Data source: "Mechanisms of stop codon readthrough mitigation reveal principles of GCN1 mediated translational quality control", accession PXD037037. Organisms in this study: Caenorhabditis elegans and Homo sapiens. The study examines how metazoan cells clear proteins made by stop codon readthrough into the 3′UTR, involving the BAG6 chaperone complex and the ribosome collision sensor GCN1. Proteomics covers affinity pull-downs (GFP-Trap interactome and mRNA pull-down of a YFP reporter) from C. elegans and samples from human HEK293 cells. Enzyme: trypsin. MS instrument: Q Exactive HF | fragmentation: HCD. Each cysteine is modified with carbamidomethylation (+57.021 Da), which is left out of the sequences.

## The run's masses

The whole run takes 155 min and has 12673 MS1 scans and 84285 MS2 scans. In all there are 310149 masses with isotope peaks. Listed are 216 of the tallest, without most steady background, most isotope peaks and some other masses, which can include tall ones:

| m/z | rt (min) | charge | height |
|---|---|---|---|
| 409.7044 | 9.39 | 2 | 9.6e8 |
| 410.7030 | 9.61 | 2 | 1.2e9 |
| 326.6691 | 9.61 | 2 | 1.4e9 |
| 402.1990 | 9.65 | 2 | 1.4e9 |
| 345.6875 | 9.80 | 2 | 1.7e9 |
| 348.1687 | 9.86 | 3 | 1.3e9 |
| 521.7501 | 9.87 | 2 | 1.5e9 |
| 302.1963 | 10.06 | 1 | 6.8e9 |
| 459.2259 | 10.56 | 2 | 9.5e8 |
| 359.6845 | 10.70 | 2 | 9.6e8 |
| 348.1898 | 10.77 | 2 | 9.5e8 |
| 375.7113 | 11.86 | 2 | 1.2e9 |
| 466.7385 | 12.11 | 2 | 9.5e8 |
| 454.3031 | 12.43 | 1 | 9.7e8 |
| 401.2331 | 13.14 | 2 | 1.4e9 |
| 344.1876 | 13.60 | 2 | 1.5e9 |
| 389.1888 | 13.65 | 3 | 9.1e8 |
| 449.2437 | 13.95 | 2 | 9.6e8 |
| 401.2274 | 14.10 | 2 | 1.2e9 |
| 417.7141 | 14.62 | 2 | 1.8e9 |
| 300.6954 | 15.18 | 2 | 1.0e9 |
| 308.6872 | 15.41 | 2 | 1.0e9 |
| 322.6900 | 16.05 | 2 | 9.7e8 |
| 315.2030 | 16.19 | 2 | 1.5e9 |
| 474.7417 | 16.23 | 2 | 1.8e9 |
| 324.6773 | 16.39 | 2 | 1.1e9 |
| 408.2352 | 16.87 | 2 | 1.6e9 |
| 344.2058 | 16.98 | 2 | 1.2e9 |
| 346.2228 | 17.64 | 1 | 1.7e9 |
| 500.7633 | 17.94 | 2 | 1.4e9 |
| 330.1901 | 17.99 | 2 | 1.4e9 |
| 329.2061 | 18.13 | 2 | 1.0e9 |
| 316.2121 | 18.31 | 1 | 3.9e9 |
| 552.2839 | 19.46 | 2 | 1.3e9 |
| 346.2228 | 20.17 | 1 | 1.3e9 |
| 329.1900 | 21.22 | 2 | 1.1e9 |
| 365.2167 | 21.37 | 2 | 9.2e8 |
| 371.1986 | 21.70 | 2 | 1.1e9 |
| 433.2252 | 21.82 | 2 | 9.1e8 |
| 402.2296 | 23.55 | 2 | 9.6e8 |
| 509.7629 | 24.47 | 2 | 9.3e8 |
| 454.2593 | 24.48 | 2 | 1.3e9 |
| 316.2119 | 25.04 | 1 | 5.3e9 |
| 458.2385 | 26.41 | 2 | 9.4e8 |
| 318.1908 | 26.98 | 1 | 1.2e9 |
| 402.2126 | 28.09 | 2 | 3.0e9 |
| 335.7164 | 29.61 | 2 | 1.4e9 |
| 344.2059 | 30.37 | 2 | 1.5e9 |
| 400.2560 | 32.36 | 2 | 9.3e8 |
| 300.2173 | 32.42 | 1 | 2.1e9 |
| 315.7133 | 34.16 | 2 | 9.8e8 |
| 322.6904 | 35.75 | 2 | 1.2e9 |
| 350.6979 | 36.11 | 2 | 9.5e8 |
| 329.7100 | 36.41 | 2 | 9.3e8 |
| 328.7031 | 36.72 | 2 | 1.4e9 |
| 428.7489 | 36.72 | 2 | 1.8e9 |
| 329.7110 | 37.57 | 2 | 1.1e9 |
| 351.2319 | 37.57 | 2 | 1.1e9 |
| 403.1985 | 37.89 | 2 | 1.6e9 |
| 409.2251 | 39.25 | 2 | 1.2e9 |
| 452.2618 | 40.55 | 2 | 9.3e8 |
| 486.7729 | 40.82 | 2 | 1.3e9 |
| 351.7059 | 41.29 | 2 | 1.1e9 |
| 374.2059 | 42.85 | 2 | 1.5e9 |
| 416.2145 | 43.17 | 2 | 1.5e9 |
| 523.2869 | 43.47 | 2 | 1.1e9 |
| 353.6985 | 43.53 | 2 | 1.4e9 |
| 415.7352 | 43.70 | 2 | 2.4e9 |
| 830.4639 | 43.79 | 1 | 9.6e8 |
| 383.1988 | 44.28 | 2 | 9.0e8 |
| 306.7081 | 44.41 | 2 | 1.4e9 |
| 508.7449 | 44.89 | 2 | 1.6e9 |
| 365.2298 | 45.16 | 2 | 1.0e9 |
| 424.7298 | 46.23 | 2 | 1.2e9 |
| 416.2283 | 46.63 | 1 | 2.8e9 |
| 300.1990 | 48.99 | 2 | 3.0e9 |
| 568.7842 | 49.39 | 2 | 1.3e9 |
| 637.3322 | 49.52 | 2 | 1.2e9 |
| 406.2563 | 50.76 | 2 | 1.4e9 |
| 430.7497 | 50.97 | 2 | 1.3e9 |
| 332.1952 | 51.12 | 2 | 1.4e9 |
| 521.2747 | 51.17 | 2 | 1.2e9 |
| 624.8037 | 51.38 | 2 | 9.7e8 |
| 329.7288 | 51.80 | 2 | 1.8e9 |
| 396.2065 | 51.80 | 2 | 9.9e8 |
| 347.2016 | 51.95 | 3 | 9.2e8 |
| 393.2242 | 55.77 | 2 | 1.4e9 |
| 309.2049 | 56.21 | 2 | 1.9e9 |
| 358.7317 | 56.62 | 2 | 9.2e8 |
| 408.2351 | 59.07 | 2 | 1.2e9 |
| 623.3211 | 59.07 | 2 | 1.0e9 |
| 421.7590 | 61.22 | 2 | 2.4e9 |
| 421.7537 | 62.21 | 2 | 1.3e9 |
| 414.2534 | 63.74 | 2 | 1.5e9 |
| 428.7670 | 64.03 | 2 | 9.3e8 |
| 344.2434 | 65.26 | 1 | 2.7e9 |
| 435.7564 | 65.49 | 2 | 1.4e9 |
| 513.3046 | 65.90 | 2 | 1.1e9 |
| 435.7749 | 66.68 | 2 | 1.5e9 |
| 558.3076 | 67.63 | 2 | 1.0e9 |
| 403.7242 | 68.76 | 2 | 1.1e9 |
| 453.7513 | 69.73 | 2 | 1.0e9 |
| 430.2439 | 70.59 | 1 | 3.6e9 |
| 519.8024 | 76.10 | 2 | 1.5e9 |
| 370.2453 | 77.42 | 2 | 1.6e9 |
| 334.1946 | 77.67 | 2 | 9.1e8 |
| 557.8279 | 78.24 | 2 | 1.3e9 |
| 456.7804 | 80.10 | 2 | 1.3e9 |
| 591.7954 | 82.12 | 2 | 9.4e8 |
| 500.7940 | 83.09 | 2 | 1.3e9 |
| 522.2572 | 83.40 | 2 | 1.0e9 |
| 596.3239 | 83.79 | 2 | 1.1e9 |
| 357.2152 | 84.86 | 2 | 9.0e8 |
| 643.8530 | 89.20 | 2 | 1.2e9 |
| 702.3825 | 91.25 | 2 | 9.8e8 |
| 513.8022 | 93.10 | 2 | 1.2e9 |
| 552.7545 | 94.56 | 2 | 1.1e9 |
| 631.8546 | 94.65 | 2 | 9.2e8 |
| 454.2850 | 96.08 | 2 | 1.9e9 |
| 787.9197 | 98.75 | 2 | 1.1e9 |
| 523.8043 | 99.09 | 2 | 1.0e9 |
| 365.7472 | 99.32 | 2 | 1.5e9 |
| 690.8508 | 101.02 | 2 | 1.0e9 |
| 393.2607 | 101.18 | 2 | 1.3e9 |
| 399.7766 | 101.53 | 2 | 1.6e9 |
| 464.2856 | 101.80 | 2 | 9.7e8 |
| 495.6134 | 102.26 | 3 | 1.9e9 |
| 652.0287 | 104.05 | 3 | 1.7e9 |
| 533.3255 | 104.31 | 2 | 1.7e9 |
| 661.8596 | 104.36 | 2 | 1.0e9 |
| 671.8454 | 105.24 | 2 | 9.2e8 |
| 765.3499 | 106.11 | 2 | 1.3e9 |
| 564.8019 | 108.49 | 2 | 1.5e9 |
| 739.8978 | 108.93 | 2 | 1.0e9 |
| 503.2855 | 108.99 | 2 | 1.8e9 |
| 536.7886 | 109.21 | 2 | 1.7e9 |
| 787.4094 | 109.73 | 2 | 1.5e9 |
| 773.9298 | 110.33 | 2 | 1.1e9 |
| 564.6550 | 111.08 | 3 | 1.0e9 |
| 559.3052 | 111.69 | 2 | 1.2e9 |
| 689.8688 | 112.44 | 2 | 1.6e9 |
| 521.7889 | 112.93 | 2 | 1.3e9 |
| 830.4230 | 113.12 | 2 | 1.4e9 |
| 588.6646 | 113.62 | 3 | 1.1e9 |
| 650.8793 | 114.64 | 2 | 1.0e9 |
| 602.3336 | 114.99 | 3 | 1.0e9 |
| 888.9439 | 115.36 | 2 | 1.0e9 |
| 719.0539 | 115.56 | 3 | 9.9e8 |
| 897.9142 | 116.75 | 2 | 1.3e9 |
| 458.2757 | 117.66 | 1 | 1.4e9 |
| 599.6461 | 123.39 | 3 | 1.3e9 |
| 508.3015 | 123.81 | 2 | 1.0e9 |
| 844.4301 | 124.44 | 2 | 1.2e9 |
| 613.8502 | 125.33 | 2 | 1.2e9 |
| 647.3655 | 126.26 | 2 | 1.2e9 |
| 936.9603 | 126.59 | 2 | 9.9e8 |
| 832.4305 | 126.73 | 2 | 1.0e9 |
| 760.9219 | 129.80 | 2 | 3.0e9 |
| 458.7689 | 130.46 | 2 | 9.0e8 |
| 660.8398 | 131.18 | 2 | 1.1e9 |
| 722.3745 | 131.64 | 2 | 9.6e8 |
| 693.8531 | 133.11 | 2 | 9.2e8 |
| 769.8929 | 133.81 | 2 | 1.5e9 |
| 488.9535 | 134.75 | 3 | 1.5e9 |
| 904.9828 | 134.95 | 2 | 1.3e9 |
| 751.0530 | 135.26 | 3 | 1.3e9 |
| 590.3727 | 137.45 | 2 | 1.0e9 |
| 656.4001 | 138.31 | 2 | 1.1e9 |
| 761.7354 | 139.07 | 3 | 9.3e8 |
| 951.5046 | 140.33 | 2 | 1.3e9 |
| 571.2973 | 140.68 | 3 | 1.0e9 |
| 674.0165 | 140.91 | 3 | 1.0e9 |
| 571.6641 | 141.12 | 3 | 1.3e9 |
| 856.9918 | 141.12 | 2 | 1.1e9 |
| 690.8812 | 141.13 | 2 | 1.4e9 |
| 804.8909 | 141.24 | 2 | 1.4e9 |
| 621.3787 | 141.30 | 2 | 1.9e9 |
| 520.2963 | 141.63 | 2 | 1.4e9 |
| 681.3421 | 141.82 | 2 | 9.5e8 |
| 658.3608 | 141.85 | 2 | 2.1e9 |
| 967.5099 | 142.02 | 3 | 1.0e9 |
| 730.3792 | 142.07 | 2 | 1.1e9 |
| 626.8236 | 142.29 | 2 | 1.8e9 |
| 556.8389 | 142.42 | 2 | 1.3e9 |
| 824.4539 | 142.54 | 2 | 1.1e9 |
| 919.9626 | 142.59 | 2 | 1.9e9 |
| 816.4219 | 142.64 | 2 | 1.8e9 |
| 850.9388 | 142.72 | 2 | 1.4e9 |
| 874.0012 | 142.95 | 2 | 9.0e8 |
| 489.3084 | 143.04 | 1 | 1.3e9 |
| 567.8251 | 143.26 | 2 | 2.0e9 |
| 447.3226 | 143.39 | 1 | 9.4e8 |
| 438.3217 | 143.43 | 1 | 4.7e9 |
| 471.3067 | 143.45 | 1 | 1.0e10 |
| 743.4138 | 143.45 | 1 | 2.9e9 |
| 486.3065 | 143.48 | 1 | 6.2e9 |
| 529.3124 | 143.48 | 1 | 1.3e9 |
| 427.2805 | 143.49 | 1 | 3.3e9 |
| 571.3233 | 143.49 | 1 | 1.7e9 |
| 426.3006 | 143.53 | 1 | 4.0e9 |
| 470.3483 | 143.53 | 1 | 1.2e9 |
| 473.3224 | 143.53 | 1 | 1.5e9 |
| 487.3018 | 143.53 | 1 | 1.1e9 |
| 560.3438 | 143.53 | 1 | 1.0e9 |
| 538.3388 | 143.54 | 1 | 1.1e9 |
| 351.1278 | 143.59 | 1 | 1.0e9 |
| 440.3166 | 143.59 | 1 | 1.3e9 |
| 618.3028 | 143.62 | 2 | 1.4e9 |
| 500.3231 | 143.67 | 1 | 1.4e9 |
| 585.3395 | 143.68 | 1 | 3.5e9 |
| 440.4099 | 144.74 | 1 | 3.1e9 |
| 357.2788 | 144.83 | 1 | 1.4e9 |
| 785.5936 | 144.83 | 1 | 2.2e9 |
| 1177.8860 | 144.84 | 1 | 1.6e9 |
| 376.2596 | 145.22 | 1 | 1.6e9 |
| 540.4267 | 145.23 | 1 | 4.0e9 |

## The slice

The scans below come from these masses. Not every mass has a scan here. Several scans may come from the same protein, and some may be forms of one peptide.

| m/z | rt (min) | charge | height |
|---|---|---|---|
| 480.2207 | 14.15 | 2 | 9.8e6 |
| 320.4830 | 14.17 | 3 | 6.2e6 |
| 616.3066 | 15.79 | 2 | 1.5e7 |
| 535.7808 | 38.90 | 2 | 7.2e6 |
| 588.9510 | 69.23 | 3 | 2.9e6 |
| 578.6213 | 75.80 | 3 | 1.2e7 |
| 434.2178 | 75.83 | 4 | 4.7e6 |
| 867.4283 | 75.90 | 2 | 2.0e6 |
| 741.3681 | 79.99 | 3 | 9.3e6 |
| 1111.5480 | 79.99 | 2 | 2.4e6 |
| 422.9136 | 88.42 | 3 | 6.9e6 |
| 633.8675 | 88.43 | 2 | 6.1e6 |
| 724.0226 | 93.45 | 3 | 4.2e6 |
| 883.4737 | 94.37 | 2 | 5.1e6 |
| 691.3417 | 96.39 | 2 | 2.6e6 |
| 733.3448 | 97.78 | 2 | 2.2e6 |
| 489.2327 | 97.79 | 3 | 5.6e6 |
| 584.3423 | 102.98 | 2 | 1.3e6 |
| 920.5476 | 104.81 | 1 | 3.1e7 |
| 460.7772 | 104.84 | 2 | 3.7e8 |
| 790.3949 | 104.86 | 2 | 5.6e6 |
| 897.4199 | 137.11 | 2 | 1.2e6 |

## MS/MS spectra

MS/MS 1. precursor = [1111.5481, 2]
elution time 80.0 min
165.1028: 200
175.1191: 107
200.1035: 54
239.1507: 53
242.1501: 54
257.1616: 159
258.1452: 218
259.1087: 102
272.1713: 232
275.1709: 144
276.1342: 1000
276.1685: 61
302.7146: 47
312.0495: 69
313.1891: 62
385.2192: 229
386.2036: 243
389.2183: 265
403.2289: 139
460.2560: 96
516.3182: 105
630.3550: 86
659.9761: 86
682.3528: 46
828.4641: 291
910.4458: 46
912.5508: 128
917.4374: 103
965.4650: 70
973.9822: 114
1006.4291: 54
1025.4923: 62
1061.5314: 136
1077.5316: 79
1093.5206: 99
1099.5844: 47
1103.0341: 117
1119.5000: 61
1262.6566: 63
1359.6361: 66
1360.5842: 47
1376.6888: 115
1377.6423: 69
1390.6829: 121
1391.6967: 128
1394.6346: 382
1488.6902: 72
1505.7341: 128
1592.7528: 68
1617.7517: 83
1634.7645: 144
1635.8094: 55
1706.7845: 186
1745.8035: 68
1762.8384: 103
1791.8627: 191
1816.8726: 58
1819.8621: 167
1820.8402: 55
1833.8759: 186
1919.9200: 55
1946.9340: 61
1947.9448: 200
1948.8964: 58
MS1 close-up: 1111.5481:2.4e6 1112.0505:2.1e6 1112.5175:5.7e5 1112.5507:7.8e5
Call: FQIAQEENYRDPTNIQQK
Posterior probability: 99%
Close rivals: none close
Protein: Spectrin alpha chain (spc-1, G4S034)
Peak annotations:
- internal AQ, 200.1035
- internal QI, 242.1501
- y_2-H2O, 257.1616
- y_2-NH3, 258.1452
- b_2-NH3, 259.1087
- y_2, 275.1709
- b_2, 276.1342
- internal QIA, 313.1891
- y_3-H2O, 385.2192
- y_3-NH3, 386.2036
- b_3, 389.2183
- y_3, 403.2289
- b_4, 460.2560
- y_4, 516.3182
- y_5, 630.3550
- internal PTNIQQ, 682.3528
- y_7, 828.4641
- b_15++, 910.4458
- y_15++, 917.4374
- b_16-H2O++, 965.4650
- y_16++, 973.9822
- y_9, 1099.5844
- precursor-NH3++, 1103.0341
- y_10, 1262.6566
- y_11, 1376.6888
- b_11, 1394.6346
- y_12-NH3, 1488.6902
- y_12, 1505.7341
- b_13, 1592.7528
- y_13-NH3, 1617.7517
- y_13, 1634.7645
- b_14, 1706.7845
- y_14-NH3, 1745.8035
- y_14, 1762.8384
- a_15, 1791.8627
- y_15-NH3, 1816.8726
- b_15, 1819.8621
- y_15, 1833.8759
- a_16, 1919.9200
- y_16, 1946.9340
- b_16, 1947.9448

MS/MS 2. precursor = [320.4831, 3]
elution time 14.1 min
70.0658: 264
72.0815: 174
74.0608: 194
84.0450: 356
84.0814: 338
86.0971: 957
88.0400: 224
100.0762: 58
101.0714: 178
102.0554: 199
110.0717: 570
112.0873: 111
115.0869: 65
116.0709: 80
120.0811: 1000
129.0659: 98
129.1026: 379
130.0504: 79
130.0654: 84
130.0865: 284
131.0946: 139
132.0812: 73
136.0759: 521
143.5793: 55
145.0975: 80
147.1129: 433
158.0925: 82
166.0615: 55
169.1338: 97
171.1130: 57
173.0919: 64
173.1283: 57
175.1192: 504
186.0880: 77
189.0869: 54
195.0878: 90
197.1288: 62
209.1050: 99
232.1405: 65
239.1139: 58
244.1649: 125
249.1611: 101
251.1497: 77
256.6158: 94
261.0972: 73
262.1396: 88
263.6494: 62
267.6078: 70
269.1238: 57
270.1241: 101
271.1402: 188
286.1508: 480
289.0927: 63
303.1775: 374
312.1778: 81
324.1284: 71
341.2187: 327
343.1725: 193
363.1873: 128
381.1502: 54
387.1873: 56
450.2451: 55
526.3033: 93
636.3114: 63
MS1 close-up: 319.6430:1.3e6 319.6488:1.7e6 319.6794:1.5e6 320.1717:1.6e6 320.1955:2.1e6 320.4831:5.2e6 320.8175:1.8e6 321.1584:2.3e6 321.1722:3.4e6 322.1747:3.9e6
Call: DAHGEFQR
Posterior probability: 99%
Close rivals: none close
Protein: Spectrin alpha chain (spc-1, G4S034)
Peak annotations:
- imm(E-H2O), 84.0450
- a_1, 88.0400
- imm(Q), 101.0714
- imm(E), 102.0554
- imm(H), 110.0717
- imm(R-NH3), 112.0873
- imm(F), 120.0811
- y_2-NH3++, 143.5793
- y_1-NH3, 158.0925
- y_1, 175.1192
- y_2-NH3, 286.1508
- y_2, 303.1775
- b_3, 324.1284
- b_4, 381.1502
- y_6++, 387.1873
- y_3, 450.2451
- y_5, 636.3114

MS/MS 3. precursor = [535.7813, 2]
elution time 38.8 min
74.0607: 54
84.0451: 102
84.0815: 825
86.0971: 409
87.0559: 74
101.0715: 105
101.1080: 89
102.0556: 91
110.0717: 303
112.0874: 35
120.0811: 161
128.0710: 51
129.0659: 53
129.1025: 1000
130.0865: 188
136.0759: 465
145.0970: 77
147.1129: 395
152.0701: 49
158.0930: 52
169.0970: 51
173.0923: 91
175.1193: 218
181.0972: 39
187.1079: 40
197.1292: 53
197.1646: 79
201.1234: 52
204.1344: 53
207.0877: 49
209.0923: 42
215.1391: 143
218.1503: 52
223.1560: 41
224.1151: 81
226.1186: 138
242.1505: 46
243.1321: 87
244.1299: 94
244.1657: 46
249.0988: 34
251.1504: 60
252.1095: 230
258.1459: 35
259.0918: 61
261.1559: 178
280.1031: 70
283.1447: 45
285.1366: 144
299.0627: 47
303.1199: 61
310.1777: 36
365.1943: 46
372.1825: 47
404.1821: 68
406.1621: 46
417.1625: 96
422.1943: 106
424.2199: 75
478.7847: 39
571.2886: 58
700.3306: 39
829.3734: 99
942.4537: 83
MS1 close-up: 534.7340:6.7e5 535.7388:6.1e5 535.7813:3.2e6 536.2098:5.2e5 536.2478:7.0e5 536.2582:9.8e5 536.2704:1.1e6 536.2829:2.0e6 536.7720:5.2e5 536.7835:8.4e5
Call: KLEEFYNK
Posterior probability: 99%
Close rivals: none close
Protein: Glutathione S-transferase 4 (gst-4, Q21355)
Peak annotations:
- imm(E-H2O), 84.0451
- imm(K-NH3), 84.0815
- imm(L/I), 86.0971
- imm(N), 87.0559
- a_1, 101.1080
- imm(E), 102.0556
- imm(F), 120.0811
- y_1-H2O, 129.1025
- y_1-NH3, 130.0865
- imm(Y), 136.0759
- y_1, 147.1129
- y_2-NH3, 244.1299
- y_2, 261.1559
- internal EEF, 406.1621
- y_3, 424.2199
- y_4, 571.2886
- y_5, 700.3306
- y_6, 829.3734
- y_7, 942.4537

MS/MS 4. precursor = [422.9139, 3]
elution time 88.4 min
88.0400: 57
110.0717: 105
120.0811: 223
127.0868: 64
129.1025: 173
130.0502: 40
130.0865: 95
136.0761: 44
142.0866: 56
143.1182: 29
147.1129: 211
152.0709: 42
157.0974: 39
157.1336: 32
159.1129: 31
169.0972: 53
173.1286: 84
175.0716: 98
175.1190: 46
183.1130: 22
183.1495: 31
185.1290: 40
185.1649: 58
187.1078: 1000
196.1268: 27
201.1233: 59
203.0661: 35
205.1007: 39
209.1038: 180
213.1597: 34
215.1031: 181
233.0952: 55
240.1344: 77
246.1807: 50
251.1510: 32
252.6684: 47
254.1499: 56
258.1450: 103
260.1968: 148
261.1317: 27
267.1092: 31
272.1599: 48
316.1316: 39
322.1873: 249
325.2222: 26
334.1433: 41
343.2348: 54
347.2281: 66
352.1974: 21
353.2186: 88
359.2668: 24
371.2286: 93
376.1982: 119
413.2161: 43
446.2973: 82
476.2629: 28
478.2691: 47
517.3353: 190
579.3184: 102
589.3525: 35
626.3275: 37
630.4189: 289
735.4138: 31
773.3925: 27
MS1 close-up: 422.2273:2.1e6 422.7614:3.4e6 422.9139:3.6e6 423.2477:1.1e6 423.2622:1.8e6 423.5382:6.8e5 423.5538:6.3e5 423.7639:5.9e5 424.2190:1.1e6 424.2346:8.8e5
Call: AHIPIGVTMTVK
Posterior probability: 99%
Close rivals: none close
Protein: Small ribosomal subunit protein uS10 domain-containing protein (mrpl-48, O44159)
Peak annotations:
- imm(H), 110.0717
- y_1-H2O, 129.1025
- y_1-NH3, 130.0865
- y_1, 147.1129
- b_2, 209.1038
- internal GVT-H2O, 240.1344
- y_2, 246.1807
- internal GVT, 258.1450
- internal TMT-H2O, 316.1316
- b_3, 322.1873
- internal TMT, 334.1433
- y_3, 347.2281
- internal IGVT, 371.2286
- y_4, 478.2691
- y_5, 579.3184
- b_6, 589.3525
- y_7, 735.4138

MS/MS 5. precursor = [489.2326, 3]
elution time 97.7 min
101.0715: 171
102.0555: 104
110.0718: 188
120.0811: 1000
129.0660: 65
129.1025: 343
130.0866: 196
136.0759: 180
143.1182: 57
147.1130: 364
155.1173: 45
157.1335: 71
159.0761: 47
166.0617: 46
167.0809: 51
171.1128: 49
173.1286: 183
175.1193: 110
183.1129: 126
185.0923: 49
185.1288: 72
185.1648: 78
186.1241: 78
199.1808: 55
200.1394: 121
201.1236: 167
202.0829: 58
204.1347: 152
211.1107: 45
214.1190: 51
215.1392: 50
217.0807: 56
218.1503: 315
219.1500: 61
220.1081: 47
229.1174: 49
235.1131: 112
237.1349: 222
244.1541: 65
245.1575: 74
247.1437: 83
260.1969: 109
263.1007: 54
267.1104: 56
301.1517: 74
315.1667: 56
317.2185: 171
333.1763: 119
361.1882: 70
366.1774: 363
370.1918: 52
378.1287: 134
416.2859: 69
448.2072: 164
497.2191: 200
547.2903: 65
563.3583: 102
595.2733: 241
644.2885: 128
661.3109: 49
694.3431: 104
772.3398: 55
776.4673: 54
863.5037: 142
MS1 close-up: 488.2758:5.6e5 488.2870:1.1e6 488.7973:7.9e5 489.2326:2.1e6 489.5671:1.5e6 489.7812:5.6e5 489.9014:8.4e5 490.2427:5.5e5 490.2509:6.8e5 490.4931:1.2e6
Call: VHEMFQVFDDAK
Posterior probability: 99%
Close rivals: none close
Protein: ABC transporter domain-containing protein (pmp-4, O45730)
Peak annotations:
- imm(Q), 101.0715
- imm(E), 102.0555
- imm(H), 110.0718
- imm(F), 120.0811
- y_1-H2O, 129.1025
- y_1-NH3, 130.0866
- y_1, 147.1130
- y_2-H2O, 200.1394
- y_2-NH3, 201.1236
- y_2, 218.1503
- internal VF-CO, 219.1500
- b_2, 237.1349
- internal VF, 247.1437
- internal FD, 263.1007
- internal HE, 267.1104
- y_3-H2O, 315.1667
- y_3, 333.1763
- b_3, 366.1774
- internal FDD, 378.1287
- y_4, 448.2072
- b_4, 497.2191
- y_5, 595.2733
- b_5, 644.2885
- y_6, 694.3431
- b_6, 772.3398

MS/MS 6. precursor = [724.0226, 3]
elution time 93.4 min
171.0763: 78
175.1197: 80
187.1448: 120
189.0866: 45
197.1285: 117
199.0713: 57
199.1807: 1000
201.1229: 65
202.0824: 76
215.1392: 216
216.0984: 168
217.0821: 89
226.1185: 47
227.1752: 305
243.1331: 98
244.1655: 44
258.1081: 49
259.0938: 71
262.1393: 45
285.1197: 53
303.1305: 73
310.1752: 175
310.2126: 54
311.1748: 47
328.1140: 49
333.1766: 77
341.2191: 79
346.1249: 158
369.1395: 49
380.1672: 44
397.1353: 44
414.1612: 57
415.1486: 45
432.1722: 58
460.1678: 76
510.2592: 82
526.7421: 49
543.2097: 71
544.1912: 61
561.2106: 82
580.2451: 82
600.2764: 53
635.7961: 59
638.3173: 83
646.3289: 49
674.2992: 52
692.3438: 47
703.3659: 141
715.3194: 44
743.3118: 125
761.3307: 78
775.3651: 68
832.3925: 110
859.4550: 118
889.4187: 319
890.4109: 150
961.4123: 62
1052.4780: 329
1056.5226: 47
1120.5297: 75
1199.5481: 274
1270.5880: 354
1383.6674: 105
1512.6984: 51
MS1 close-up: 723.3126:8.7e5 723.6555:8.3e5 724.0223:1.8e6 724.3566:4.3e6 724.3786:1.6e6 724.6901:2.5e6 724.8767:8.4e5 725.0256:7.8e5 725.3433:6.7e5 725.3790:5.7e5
Call: IITNSEEIAFYGGHQAEYK
Posterior probability: 99%
Close rivals: none close
Protein: ABC transporter domain-containing protein (pmp-4, O45730)
Peak annotations:
- internal IT-CO, 187.1448
- internal SE-CO, 189.0866
- internal IT-H2O, 197.1285
- internal SE-H2O, 199.0713
- a_2, 199.1807
- internal NS, 202.0824
- internal IT, 215.1392
- internal TN, 216.0984
- internal SE, 217.0821
- b_2, 227.1752
- internal EI, 243.1331
- internal EE, 259.0938
- internal TNS-H2O, 285.1197
- internal TNS, 303.1305
- y_2, 310.1752
- b_3-H2O, 310.2126
- internal SEE-H2O, 328.1140
- internal SEE, 346.1249
- internal GGHQ, 380.1672
- internal TNSE, 432.1722
- internal NSEE, 460.1678
- y_4, 510.2592
- y_9++, 526.7421
- y_10++, 600.2764
- y_11++, 635.7961
- y_5, 638.3173
- y_12++, 692.3438
- y_6, 775.3651
- y_7, 832.3925
- y_8, 889.4187
- y_9, 1052.4780
- y_10, 1199.5481
- y_11, 1270.5880
- y_12, 1383.6674
- y_13, 1512.6984

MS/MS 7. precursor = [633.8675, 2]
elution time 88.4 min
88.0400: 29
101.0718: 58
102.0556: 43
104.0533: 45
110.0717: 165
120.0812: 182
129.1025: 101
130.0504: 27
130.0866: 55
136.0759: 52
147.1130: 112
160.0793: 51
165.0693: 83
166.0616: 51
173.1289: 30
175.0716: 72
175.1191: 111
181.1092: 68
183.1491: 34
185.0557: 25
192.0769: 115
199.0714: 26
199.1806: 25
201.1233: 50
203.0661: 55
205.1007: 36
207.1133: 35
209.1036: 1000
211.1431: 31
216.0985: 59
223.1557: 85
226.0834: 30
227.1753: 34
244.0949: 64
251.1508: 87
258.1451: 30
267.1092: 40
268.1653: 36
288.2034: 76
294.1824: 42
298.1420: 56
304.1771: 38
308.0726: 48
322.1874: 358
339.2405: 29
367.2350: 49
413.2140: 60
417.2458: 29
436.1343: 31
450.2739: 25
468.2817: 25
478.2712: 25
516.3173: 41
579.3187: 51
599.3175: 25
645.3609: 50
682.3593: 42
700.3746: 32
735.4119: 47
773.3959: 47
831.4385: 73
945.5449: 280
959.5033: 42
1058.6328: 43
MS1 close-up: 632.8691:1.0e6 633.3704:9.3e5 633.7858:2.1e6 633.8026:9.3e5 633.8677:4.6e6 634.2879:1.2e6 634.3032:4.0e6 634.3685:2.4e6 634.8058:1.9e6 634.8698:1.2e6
Same neutral mass as scan 4, in a different charge state and at about the same time. The peaks in common include scan 4's b_2, b_3, y_1, y_4, y_5 and y_7.
Call: AHIPIGVTMTVK
Posterior probability: 99%
Close rivals: none close
Protein: Small ribosomal subunit protein uS10 domain-containing protein (mrpl-48, O44159)
Peak annotations:
- imm(M), 104.0533
- imm(H), 110.0717
- y_1-H2O, 129.1025
- y_1-NH3, 130.0866
- y_1, 147.1130
- internal VT-CO, 173.1289
- a_2, 181.1092
- internal IP-CO, 183.1491
- internal VT, 201.1233
- b_2, 209.1036
- internal IP, 211.1431
- internal HI-CO, 223.1557
- internal HI, 251.1508
- internal GVT, 258.1451
- internal PIG, 268.1653
- b_3-H2O, 304.1771
- b_3, 322.1874
- internal PIGV, 367.2350
- internal PIGVT, 468.2817
- y_4, 478.2712
- y_5, 579.3187
- y_7, 735.4119
- y_9, 945.5449
- y_10, 1058.6328
Probably co-isolated: M[Oxidation]CQWEVEIR (2+), giving y_1 175.1191, y_2 288.2034, b_2 308.0726, y_3 417.2458, b_3 436.1343, y_4 516.3173, y_5 645.3609, y_6 831.4385, y_7 959.5033

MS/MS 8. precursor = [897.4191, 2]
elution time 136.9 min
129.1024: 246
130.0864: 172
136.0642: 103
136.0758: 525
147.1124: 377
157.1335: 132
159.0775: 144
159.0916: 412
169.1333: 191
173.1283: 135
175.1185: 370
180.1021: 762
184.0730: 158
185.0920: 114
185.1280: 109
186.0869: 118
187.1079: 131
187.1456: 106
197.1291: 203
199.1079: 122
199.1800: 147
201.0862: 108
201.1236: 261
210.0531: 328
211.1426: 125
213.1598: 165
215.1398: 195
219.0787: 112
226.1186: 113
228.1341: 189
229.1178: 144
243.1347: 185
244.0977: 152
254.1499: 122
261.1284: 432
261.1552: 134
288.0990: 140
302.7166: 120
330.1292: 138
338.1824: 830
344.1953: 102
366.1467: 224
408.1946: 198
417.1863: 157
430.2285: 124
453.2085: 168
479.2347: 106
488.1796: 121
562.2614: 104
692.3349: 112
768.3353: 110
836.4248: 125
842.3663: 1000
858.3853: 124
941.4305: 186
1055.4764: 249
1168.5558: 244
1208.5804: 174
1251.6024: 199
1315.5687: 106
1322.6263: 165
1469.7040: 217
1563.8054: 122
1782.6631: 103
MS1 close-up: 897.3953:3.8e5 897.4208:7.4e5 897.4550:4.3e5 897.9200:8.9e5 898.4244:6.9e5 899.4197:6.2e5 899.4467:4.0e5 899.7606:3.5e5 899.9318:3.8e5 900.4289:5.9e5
Call: IM[Oxidation]FAM[Oxidation]LNVPYEDYR
Posterior probability: 99%
Close rivals: none close
Protein: Glutathione S-transferase 4 (gst-4, Q21355)
Peak annotations:
- imm(Y), 136.0758
- y_1, 175.1185
- b_2-CH4SO, 197.1291
- b_2, 261.1284
- y_2, 338.1824
- b_3-CH4SO, 344.1953
- internal M[Oxidation]FA, 366.1467
- b_3, 408.1946
- y_3, 453.2085
- b_4, 479.2347
- y_6, 842.3663
- y_7, 941.4305
- y_8, 1055.4764
- y_9, 1168.5558
- y_10-CH4SO, 1251.6024
- y_11-CH4SO, 1322.6263
- y_12-CH4SO, 1469.7040

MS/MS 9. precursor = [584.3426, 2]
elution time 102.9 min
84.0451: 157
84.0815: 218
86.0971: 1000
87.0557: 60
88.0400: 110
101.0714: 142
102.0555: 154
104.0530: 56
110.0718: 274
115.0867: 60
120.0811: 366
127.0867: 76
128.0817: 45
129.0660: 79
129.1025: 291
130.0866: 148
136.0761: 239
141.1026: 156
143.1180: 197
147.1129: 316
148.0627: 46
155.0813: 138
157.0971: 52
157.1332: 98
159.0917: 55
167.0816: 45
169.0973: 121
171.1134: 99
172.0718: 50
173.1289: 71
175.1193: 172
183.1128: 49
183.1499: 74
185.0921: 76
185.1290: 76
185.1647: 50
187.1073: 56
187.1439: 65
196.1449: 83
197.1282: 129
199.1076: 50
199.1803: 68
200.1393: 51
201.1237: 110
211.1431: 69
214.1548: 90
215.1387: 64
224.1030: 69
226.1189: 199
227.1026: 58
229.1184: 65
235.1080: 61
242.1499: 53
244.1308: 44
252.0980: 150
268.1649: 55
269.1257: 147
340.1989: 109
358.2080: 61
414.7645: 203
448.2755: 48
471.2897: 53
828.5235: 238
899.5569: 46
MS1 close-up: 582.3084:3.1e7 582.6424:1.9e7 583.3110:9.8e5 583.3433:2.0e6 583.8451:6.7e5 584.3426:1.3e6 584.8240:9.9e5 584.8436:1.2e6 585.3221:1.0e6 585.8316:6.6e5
Call: NGPAPGILSTLK
Posterior probability: 75%
Close rivals: another sequence or form (25%)
Protein: Mitochondrial carrier protein PET8 (slc-25a26, Q18934), if the peptide is right
Peak annotations:
- imm(K-NH3), 84.0815
- imm(L/I), 86.0971
- a_1, 87.0557
- y_1-H2O, 129.1025
- y_1-NH3, 130.0866
- y_1, 147.1129
- b_2, 172.0718
- internal GPA, 226.1189
- b_3-NH3, 252.0980
- internal PGI, 268.1649
- b_3, 269.1257
- y_8++, 414.7645
- y_4, 448.2755
- y_8, 828.5235
- y_9, 899.5569

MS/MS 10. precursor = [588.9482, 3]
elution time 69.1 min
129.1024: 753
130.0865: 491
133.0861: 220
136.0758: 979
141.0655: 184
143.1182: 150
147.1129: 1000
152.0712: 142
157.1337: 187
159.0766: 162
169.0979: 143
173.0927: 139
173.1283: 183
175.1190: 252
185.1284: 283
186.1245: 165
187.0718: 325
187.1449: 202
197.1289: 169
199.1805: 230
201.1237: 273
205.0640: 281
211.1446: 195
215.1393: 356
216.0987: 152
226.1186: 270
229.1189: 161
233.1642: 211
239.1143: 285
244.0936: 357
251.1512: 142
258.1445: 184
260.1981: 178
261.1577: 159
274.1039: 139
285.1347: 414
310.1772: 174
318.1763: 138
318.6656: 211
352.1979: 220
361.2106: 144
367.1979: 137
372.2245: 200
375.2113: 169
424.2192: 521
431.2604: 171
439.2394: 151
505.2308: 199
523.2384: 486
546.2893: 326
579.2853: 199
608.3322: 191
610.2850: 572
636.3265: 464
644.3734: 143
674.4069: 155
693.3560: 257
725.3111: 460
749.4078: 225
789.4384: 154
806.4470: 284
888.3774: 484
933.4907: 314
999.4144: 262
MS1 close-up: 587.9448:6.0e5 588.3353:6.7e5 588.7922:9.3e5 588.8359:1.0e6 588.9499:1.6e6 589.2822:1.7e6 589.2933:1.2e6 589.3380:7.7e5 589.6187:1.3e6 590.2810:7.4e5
Call: FHTHLLQYDGEGGYK
Posterior probability: 99%
Close rivals: none close
Protein: ABC transporter domain-containing protein (pmp-4, O45730)
Peak annotations:
- y_1-H2O, 129.1024
- y_1-NH3, 130.0865
- imm(Y), 136.0758
- y_1, 147.1129
- internal GE-CO, 159.0766
- internal GE, 187.0718
- internal HT, 239.1143
- internal HL, 251.1512
- b_2, 285.1347
- y_2, 310.1772
- b_5++, 318.6656
- internal THL, 352.1979
- y_3, 367.1979
- b_6++, 375.2113
- y_4, 424.2192
- b_7++, 439.2394
- b_4-H2O, 505.2308
- b_4, 523.2384
- a_5, 608.3322
- y_6, 610.2850
- b_5, 636.3265
- y_7, 725.3111
- b_6, 749.4078
- y_8, 888.3774
- y_9-NH3, 999.4144
Probably co-isolated: GGEGSDSVDLLK (2+), giving b_3 244.0936, y_2 260.1981, y_6 674.4069, y_7 789.4384, y_9 933.4907

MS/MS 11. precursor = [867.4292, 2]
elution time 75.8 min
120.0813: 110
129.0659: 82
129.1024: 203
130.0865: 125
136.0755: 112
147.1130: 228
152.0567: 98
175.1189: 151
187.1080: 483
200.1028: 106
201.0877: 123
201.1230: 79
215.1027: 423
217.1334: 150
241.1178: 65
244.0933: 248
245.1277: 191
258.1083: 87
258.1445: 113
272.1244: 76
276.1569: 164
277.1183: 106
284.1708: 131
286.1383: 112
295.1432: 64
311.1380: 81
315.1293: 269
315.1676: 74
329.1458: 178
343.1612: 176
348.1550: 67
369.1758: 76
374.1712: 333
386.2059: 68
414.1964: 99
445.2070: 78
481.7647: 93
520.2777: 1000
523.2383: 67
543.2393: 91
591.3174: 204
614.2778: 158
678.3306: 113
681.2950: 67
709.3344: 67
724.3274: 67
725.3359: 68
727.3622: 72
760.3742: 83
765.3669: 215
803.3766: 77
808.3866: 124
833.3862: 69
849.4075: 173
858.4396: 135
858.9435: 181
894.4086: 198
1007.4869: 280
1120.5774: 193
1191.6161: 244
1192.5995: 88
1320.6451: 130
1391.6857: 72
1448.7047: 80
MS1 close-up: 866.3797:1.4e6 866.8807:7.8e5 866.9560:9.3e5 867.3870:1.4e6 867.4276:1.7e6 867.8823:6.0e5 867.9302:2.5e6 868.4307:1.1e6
Call: DVAGAEALLESHQEHK
Posterior probability: 99%
Close rivals: none close
Protein: Spectrin alpha chain (spc-1, G4S034)
Peak annotations:
- y_1-H2O, 129.1024
- y_1-NH3, 130.0865
- y_1, 147.1130
- a_2, 187.1080
- internal AGA, 200.1028
- b_2, 215.1027
- internal GAE, 258.1083
- a_3, 258.1445
- internal AEA, 272.1244
- y_2, 284.1708
- b_3, 286.1383
- a_4, 315.1676
- internal AGAE, 329.1458
- b_4, 343.1612
- a_5, 386.2059
- b_5, 414.1964
- b_6, 543.2393
- b_7, 614.2778
- y_5, 678.3306
- b_8, 727.3622
- y_14++, 760.3742
- y_6, 765.3669
- y_7, 894.4086
- y_8, 1007.4869
- y_9, 1120.5774
- y_10, 1191.6161
- y_11, 1320.6451
- y_12, 1391.6857
- y_13, 1448.7047

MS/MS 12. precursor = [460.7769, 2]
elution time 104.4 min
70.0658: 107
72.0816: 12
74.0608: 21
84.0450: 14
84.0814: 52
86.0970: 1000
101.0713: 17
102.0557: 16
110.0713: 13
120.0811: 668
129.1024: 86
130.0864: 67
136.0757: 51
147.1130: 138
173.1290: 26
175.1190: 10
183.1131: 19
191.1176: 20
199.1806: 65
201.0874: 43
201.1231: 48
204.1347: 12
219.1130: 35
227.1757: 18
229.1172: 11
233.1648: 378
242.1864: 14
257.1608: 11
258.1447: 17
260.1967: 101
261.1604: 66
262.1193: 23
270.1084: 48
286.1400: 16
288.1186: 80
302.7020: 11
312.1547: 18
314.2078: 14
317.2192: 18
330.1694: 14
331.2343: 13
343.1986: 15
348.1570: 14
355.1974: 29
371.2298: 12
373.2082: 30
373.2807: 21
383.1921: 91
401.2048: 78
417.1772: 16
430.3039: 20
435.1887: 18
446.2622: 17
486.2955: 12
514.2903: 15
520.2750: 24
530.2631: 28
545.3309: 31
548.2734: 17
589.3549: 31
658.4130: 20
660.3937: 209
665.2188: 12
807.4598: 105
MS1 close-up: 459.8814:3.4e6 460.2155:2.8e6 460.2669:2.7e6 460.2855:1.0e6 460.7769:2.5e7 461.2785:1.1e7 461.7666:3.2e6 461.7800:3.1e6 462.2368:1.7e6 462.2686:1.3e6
Call: LFAESLIK
Posterior probability: 99%
Close rivals: none close
Protein: Spectrin alpha chain (spc-1, G4S034)
Peak annotations:
- imm(E-H2O), 84.0450
- imm(K-NH3), 84.0814
- imm(L/I), 86.0970
- imm(E), 102.0557
- imm(F), 120.0811
- y_1-H2O, 129.1024
- y_1-NH3, 130.0864
- y_1, 147.1130
- internal SL-CO, 173.1290
- internal SL-H2O, 183.1131
- internal FA-CO, 191.1176
- internal LI-CO, 199.1806
- internal AE, 201.0874
- internal SL, 201.1231
- internal FA, 219.1130
- internal LI, 227.1757
- a_2, 233.1648
- y_2-H2O, 242.1864
- y_2, 260.1967
- b_2, 261.1604
- internal AES-H2O, 270.1084
- internal AES, 288.1186
- internal SLI, 314.2078
- internal FAE, 348.1570
- y_3, 373.2807
- internal AESL, 401.2048
- internal FAES, 435.1887
- a_5, 520.2750
- b_5-H2O, 530.2631
- b_5, 548.2734
- y_5, 589.3549
- y_6, 660.3937
- y_7, 807.4598

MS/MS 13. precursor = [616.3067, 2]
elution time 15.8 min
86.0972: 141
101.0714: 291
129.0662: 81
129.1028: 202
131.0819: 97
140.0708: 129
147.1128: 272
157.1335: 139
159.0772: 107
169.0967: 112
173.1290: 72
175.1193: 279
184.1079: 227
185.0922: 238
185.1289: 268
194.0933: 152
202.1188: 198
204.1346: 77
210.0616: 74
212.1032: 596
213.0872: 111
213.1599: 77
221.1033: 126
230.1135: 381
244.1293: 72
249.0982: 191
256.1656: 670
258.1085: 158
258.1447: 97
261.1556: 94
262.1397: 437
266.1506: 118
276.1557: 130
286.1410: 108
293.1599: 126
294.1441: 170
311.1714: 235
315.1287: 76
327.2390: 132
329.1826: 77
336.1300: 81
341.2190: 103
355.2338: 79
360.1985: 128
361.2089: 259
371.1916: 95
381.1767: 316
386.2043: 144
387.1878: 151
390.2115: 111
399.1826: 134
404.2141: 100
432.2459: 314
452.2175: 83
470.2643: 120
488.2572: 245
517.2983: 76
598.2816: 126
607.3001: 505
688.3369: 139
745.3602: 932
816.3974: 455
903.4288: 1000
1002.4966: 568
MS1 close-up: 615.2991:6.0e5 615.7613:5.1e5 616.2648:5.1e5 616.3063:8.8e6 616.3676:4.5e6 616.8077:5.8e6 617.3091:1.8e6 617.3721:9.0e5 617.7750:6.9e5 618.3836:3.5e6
Call: QTVSAGAEQGQR
Posterior probability: 99%
Close rivals: none close
Protein: ABC transporter domain-containing protein (pmp-4, O45730)
Peak annotations:
- a_1, 101.0714
- internal AG, 129.0662
- internal SA-CO, 131.0819
- internal SA, 159.0772
- y_1, 175.1193
- a_2, 202.1188
- b_2-H2O, 212.1032
- b_2-NH3, 213.0872
- b_2, 230.1135
- internal EQ, 258.1085
- internal VSA, 258.1447
- b_3-H2O, 311.1714
- internal EQG, 315.1287
- b_3, 329.1826
- y_3, 360.1985
- y_9++, 452.2175
- y_4, 488.2572
- b_7-NH3, 598.2816
- precursor-H2O++, 607.3001
- y_6, 688.3369
- y_7, 745.3602
- y_8, 816.3974
- y_9, 903.4288
- y_10, 1002.4966

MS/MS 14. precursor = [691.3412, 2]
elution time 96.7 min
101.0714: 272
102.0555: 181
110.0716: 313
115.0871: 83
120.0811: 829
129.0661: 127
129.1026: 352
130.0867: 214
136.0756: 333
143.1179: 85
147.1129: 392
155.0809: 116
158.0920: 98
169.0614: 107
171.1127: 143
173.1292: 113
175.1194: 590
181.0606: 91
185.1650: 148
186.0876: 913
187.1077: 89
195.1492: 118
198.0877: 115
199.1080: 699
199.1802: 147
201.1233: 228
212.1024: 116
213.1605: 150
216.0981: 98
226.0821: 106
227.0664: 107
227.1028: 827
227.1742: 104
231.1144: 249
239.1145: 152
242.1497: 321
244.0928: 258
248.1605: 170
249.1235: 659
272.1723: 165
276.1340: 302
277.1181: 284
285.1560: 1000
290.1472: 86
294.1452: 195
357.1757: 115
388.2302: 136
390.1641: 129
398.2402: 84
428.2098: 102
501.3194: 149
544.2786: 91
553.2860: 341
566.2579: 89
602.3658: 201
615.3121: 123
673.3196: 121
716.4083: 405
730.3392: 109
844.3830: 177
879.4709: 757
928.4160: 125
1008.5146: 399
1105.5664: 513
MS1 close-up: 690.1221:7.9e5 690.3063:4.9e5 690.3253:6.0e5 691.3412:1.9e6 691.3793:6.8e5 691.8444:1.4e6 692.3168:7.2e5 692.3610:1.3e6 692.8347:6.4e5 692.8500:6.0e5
Call: EFPEYNTINVR
Posterior probability: 99%
Close rivals: none close
Protein: Small ribosomal subunit protein uS10 domain-containing protein (mrpl-48, O44159)
Peak annotations:
- a_1, 102.0555
- imm(F), 120.0811
- imm(Y), 136.0756
- y_1-NH3, 158.0920
- y_1, 175.1194
- a_2, 249.1235
- b_2, 277.1181
- y_3, 388.2302
- internal PEY, 390.1641
- y_4, 501.3194
- y_9-H2O++, 544.2786
- y_9++, 553.2860
- y_5, 602.3658
- y_6, 716.4083
- y_7, 879.4709
- y_8, 1008.5146
- y_9, 1105.5664

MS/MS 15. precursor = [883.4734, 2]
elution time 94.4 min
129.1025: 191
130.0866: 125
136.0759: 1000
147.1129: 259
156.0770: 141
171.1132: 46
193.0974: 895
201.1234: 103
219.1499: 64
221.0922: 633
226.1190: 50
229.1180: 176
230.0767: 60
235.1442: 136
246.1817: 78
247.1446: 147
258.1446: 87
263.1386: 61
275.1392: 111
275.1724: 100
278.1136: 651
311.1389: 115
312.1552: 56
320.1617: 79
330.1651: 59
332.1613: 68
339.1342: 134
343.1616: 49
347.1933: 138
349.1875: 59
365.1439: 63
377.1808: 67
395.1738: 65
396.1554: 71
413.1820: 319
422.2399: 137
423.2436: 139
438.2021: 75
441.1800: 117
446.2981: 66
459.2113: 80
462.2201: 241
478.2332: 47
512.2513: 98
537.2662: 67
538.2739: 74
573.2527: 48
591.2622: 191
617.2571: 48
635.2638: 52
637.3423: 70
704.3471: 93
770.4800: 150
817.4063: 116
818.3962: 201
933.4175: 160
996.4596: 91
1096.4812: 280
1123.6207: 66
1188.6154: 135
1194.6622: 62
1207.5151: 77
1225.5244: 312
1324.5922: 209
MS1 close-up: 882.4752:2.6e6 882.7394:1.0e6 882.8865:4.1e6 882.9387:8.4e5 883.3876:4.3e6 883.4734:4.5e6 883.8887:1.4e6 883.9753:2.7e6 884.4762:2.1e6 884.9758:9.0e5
Call: IDTELASHEPQVSLVK
Posterior probability: 90%
Close rivals: none close
Protein: Spectrin alpha chain (spc-1, G4S034)
Peak annotations:
- y_1-H2O, 129.1025
- y_1-NH3, 130.0866
- y_1, 147.1129
- a_2, 201.1234
- b_2, 229.1180
- y_2, 246.1817
- b_3-H2O, 312.1552
- b_3, 330.1651
- y_4, 446.2981
- b_4, 459.2113
- b_13++, 704.3471
- y_7, 770.4800
- b_9, 996.4596
- y_10, 1123.6207
- y_11, 1194.6622
Probably co-isolated: GYGYVEYDNLEDAEK (2+), giving b_2 221.0922, b_3 278.1136, y_3 347.1933, b_4 441.1800, y_4 462.2201, y_5 591.2622, y_7 818.3962, y_8 933.4175, y_9 1096.4812, y_10 1225.5244, y_11 1324.5922

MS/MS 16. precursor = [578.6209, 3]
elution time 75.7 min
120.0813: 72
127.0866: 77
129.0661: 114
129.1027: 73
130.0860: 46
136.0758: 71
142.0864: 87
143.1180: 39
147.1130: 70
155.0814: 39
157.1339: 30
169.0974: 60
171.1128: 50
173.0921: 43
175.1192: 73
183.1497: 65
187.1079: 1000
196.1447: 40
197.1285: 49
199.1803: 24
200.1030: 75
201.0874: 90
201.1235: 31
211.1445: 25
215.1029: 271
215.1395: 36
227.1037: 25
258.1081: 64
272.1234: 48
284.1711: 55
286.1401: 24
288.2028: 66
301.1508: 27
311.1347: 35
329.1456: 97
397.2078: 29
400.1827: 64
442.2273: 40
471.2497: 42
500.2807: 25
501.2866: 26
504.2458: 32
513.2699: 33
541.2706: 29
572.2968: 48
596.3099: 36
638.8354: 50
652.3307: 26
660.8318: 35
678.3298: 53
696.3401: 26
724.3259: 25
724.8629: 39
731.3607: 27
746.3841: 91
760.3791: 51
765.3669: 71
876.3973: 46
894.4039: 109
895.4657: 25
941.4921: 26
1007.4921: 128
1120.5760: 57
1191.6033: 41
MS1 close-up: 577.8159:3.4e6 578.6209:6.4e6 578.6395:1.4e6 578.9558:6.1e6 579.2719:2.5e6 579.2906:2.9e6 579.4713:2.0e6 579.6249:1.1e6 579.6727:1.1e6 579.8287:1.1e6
The same neutral mass as scan 11, in a different charge state and at about the same time. Shared peaks include that scan's y_2, y_5, y_6, y_7, y_8, y_9, y_10 and y_14++.
Call: DVAGAEALLESHQEHK
Posterior probability: 99%
Close rivals: none close
Protein: Spectrin alpha chain (spc-1, G4S034)
Peak annotations:
- internal AG, 129.0661
- y_1-H2O, 129.1027
- y_1-NH3, 130.0860
- internal VA-CO, 143.1180
- y_1, 147.1130
- internal VA, 171.1128
- internal AE-CO, 173.0921
- a_2, 187.1079
- internal AGA, 200.1030
- internal AE, 201.0874
- b_2, 215.1029
- internal QE, 258.1081
- internal AEA, 272.1234
- y_2, 284.1711
- b_3, 286.1401
- internal AGAE, 329.1456
- y_8++, 504.2458
- y_4, 541.2706
- y_10++, 596.3099
- y_11++, 660.8318
- y_5, 678.3298
- y_12++, 696.3401
- y_13++, 724.8629
- y_14++, 760.3791
- y_6, 765.3669
- y_7-H2O, 876.3973
- y_7, 894.4039
- y_8, 1007.4921
- y_9, 1120.5760
- y_10, 1191.6033

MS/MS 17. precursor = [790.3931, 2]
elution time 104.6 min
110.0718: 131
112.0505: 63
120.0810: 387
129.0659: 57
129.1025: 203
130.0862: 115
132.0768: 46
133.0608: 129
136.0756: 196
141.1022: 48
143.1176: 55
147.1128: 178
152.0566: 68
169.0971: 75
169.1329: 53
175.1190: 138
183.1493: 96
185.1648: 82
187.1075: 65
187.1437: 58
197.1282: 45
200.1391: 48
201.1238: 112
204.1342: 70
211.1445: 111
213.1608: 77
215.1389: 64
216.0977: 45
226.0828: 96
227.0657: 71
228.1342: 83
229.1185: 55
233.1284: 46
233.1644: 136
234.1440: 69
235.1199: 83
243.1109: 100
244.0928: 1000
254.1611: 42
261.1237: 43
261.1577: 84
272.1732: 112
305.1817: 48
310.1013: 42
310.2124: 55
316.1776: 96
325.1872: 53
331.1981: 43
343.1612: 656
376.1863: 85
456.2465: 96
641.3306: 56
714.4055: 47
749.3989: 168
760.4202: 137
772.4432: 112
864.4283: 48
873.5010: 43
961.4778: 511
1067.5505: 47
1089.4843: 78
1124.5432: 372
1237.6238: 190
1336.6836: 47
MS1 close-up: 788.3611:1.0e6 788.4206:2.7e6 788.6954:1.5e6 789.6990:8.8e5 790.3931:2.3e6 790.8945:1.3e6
Call: DQVIYPDTTIQMR
Posterior probability: 99%
Close rivals: none close
Protein: ABC transporter domain-containing protein (pmp-4, O45730)
Peak annotations:
- imm(Y), 136.0756
- y_1, 175.1190
- internal VI-CO, 185.1648
- internal TI-CO, 187.1437
- internal TI-H2O, 197.1282
- internal QV-CO, 200.1391
- internal VI, 213.1608
- internal TI, 215.1389
- a_2, 216.0977
- b_2-H2O, 226.0828
- b_2-NH3, 227.0657
- internal QV, 228.1342
- internal YP-CO, 233.1284
- b_2, 244.0928
- internal YP, 261.1237
- b_3, 343.1612
- b_4, 456.2465
- y_6, 749.3989
- y_7, 864.4283
- y_8, 961.4778
- y_9, 1124.5432
- y_10, 1237.6238
- y_11, 1336.6836

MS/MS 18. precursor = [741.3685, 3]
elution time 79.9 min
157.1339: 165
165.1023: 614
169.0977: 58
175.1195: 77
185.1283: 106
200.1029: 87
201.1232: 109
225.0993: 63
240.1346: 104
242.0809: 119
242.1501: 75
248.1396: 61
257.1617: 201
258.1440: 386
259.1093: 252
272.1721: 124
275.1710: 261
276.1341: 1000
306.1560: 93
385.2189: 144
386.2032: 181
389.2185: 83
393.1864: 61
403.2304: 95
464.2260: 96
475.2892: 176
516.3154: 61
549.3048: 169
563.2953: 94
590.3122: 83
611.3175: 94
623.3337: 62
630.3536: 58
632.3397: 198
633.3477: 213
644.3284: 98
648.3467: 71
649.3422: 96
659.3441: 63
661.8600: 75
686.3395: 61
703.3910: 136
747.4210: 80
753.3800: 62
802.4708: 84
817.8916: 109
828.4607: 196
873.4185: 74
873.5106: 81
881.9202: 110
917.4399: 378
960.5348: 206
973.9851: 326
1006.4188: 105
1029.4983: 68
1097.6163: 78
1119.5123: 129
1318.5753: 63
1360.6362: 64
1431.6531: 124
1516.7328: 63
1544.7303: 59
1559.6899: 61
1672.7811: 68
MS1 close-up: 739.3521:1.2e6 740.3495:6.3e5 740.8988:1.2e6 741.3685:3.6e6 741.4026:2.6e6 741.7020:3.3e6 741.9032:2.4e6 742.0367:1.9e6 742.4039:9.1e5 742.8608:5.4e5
The same neutral mass as scan 1, at another charge and at about the same time. The peaks in common include that scan's b_3, y_2, y_3, y_4, y_5, y_7, y_15++ and y_16++.
Call: FQIAQEENYRDPTNIQQK
Posterior probability: 99%
Close rivals: none close
Protein: Spectrin alpha chain (spc-1, G4S034)
Peak annotations:
- internal IA-CO, 157.1339
- internal IA, 185.1283
- internal AQ, 200.1029
- internal QI, 242.1501
- a_2, 248.1396
- y_2-H2O, 257.1617
- y_2-NH3, 258.1440
- b_2-NH3, 259.1093
- y_2, 275.1710
- b_2, 276.1341
- y_3-H2O, 385.2189
- y_3-NH3, 386.2032
- b_3, 389.2185
- y_3, 403.2304
- y_4, 516.3154
- y_5, 630.3536
- y_13++, 817.8916
- y_7, 828.4607
- y_14++, 881.9202
- y_15++, 917.4399
- y_16++, 973.9851
- b_17-H2O++, 1029.4983

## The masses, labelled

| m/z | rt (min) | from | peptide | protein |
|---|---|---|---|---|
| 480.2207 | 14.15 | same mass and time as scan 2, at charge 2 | DAHGEFQR | spc-1 |
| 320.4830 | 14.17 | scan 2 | DAHGEFQR | spc-1 |
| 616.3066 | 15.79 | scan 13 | QTVSAGAEQGQR | pmp-4 |
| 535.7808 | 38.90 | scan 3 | KLEEFYNK | gst-4 |
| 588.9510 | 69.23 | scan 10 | FHTHLLQYDGEGGYK | pmp-4 |
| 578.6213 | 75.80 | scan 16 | DVAGAEALLESHQEHK | spc-1 |
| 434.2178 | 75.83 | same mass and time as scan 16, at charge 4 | DVAGAEALLESHQEHK | spc-1 |
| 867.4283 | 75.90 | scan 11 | DVAGAEALLESHQEHK | spc-1 |
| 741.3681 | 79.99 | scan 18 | FQIAQEENYRDPTNIQQK | spc-1 |
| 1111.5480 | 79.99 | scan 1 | FQIAQEENYRDPTNIQQK | spc-1 |
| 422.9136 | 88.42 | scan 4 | AHIPIGVTMTVK | mrpl-48 |
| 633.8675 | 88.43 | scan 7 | AHIPIGVTMTVK | mrpl-48 |
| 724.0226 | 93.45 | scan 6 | IITNSEEIAFYGGHQAEYK | pmp-4 |
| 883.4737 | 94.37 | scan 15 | IDTELASHEPQVSLVK | spc-1 |
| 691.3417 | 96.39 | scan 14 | EFPEYNTINVR | mrpl-48 |
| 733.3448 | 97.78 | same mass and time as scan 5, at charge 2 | VHEMFQVFDDAK | pmp-4 |
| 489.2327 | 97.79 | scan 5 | VHEMFQVFDDAK | pmp-4 |
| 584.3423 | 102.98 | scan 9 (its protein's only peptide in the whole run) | NGPAPGILSTLK (uncertain) | slc-25a26, if the peptide is right (rests on one peptide) |
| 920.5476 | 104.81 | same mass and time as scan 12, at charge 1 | LFAESLIK | spc-1 |
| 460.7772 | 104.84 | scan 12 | LFAESLIK | spc-1 |
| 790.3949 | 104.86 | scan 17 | DQVIYPDTTIQMR | pmp-4 |
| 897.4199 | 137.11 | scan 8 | IM[Oxidation]FAM[Oxidation]LNVPYEDYR | gst-4 |

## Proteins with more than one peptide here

- Scans 1, 2, 11, 12, 15, 16 and 18: 5 peptides of Spectrin alpha chain (spc-1, G4S034). These scans cover residues 409-424, 1463-1470, 1528-1545, 1766-1781 and 2091-2098 of its 2427 residues.
- Scans 3 and 8: 2 peptides of Glutathione S-transferase 4 (gst-4, Q21355). These scans cover residues 20-33 and 181-188 of its 207 residues.
- Scans 4, 7 and 14: 2 peptides of Small ribosomal subunit protein uS10 domain-containing protein (mrpl-48, O44159). These scans cover residues 44-54 and 136-147 of its 186 residues.
- Scans 5, 6, 10, 13 and 17: 5 peptides of ABC transporter domain-containing protein (pmp-4, O45730). These scans cover residues 290-308, 418-429, 436-447, 549-561 and 660-674 of its 734 residues.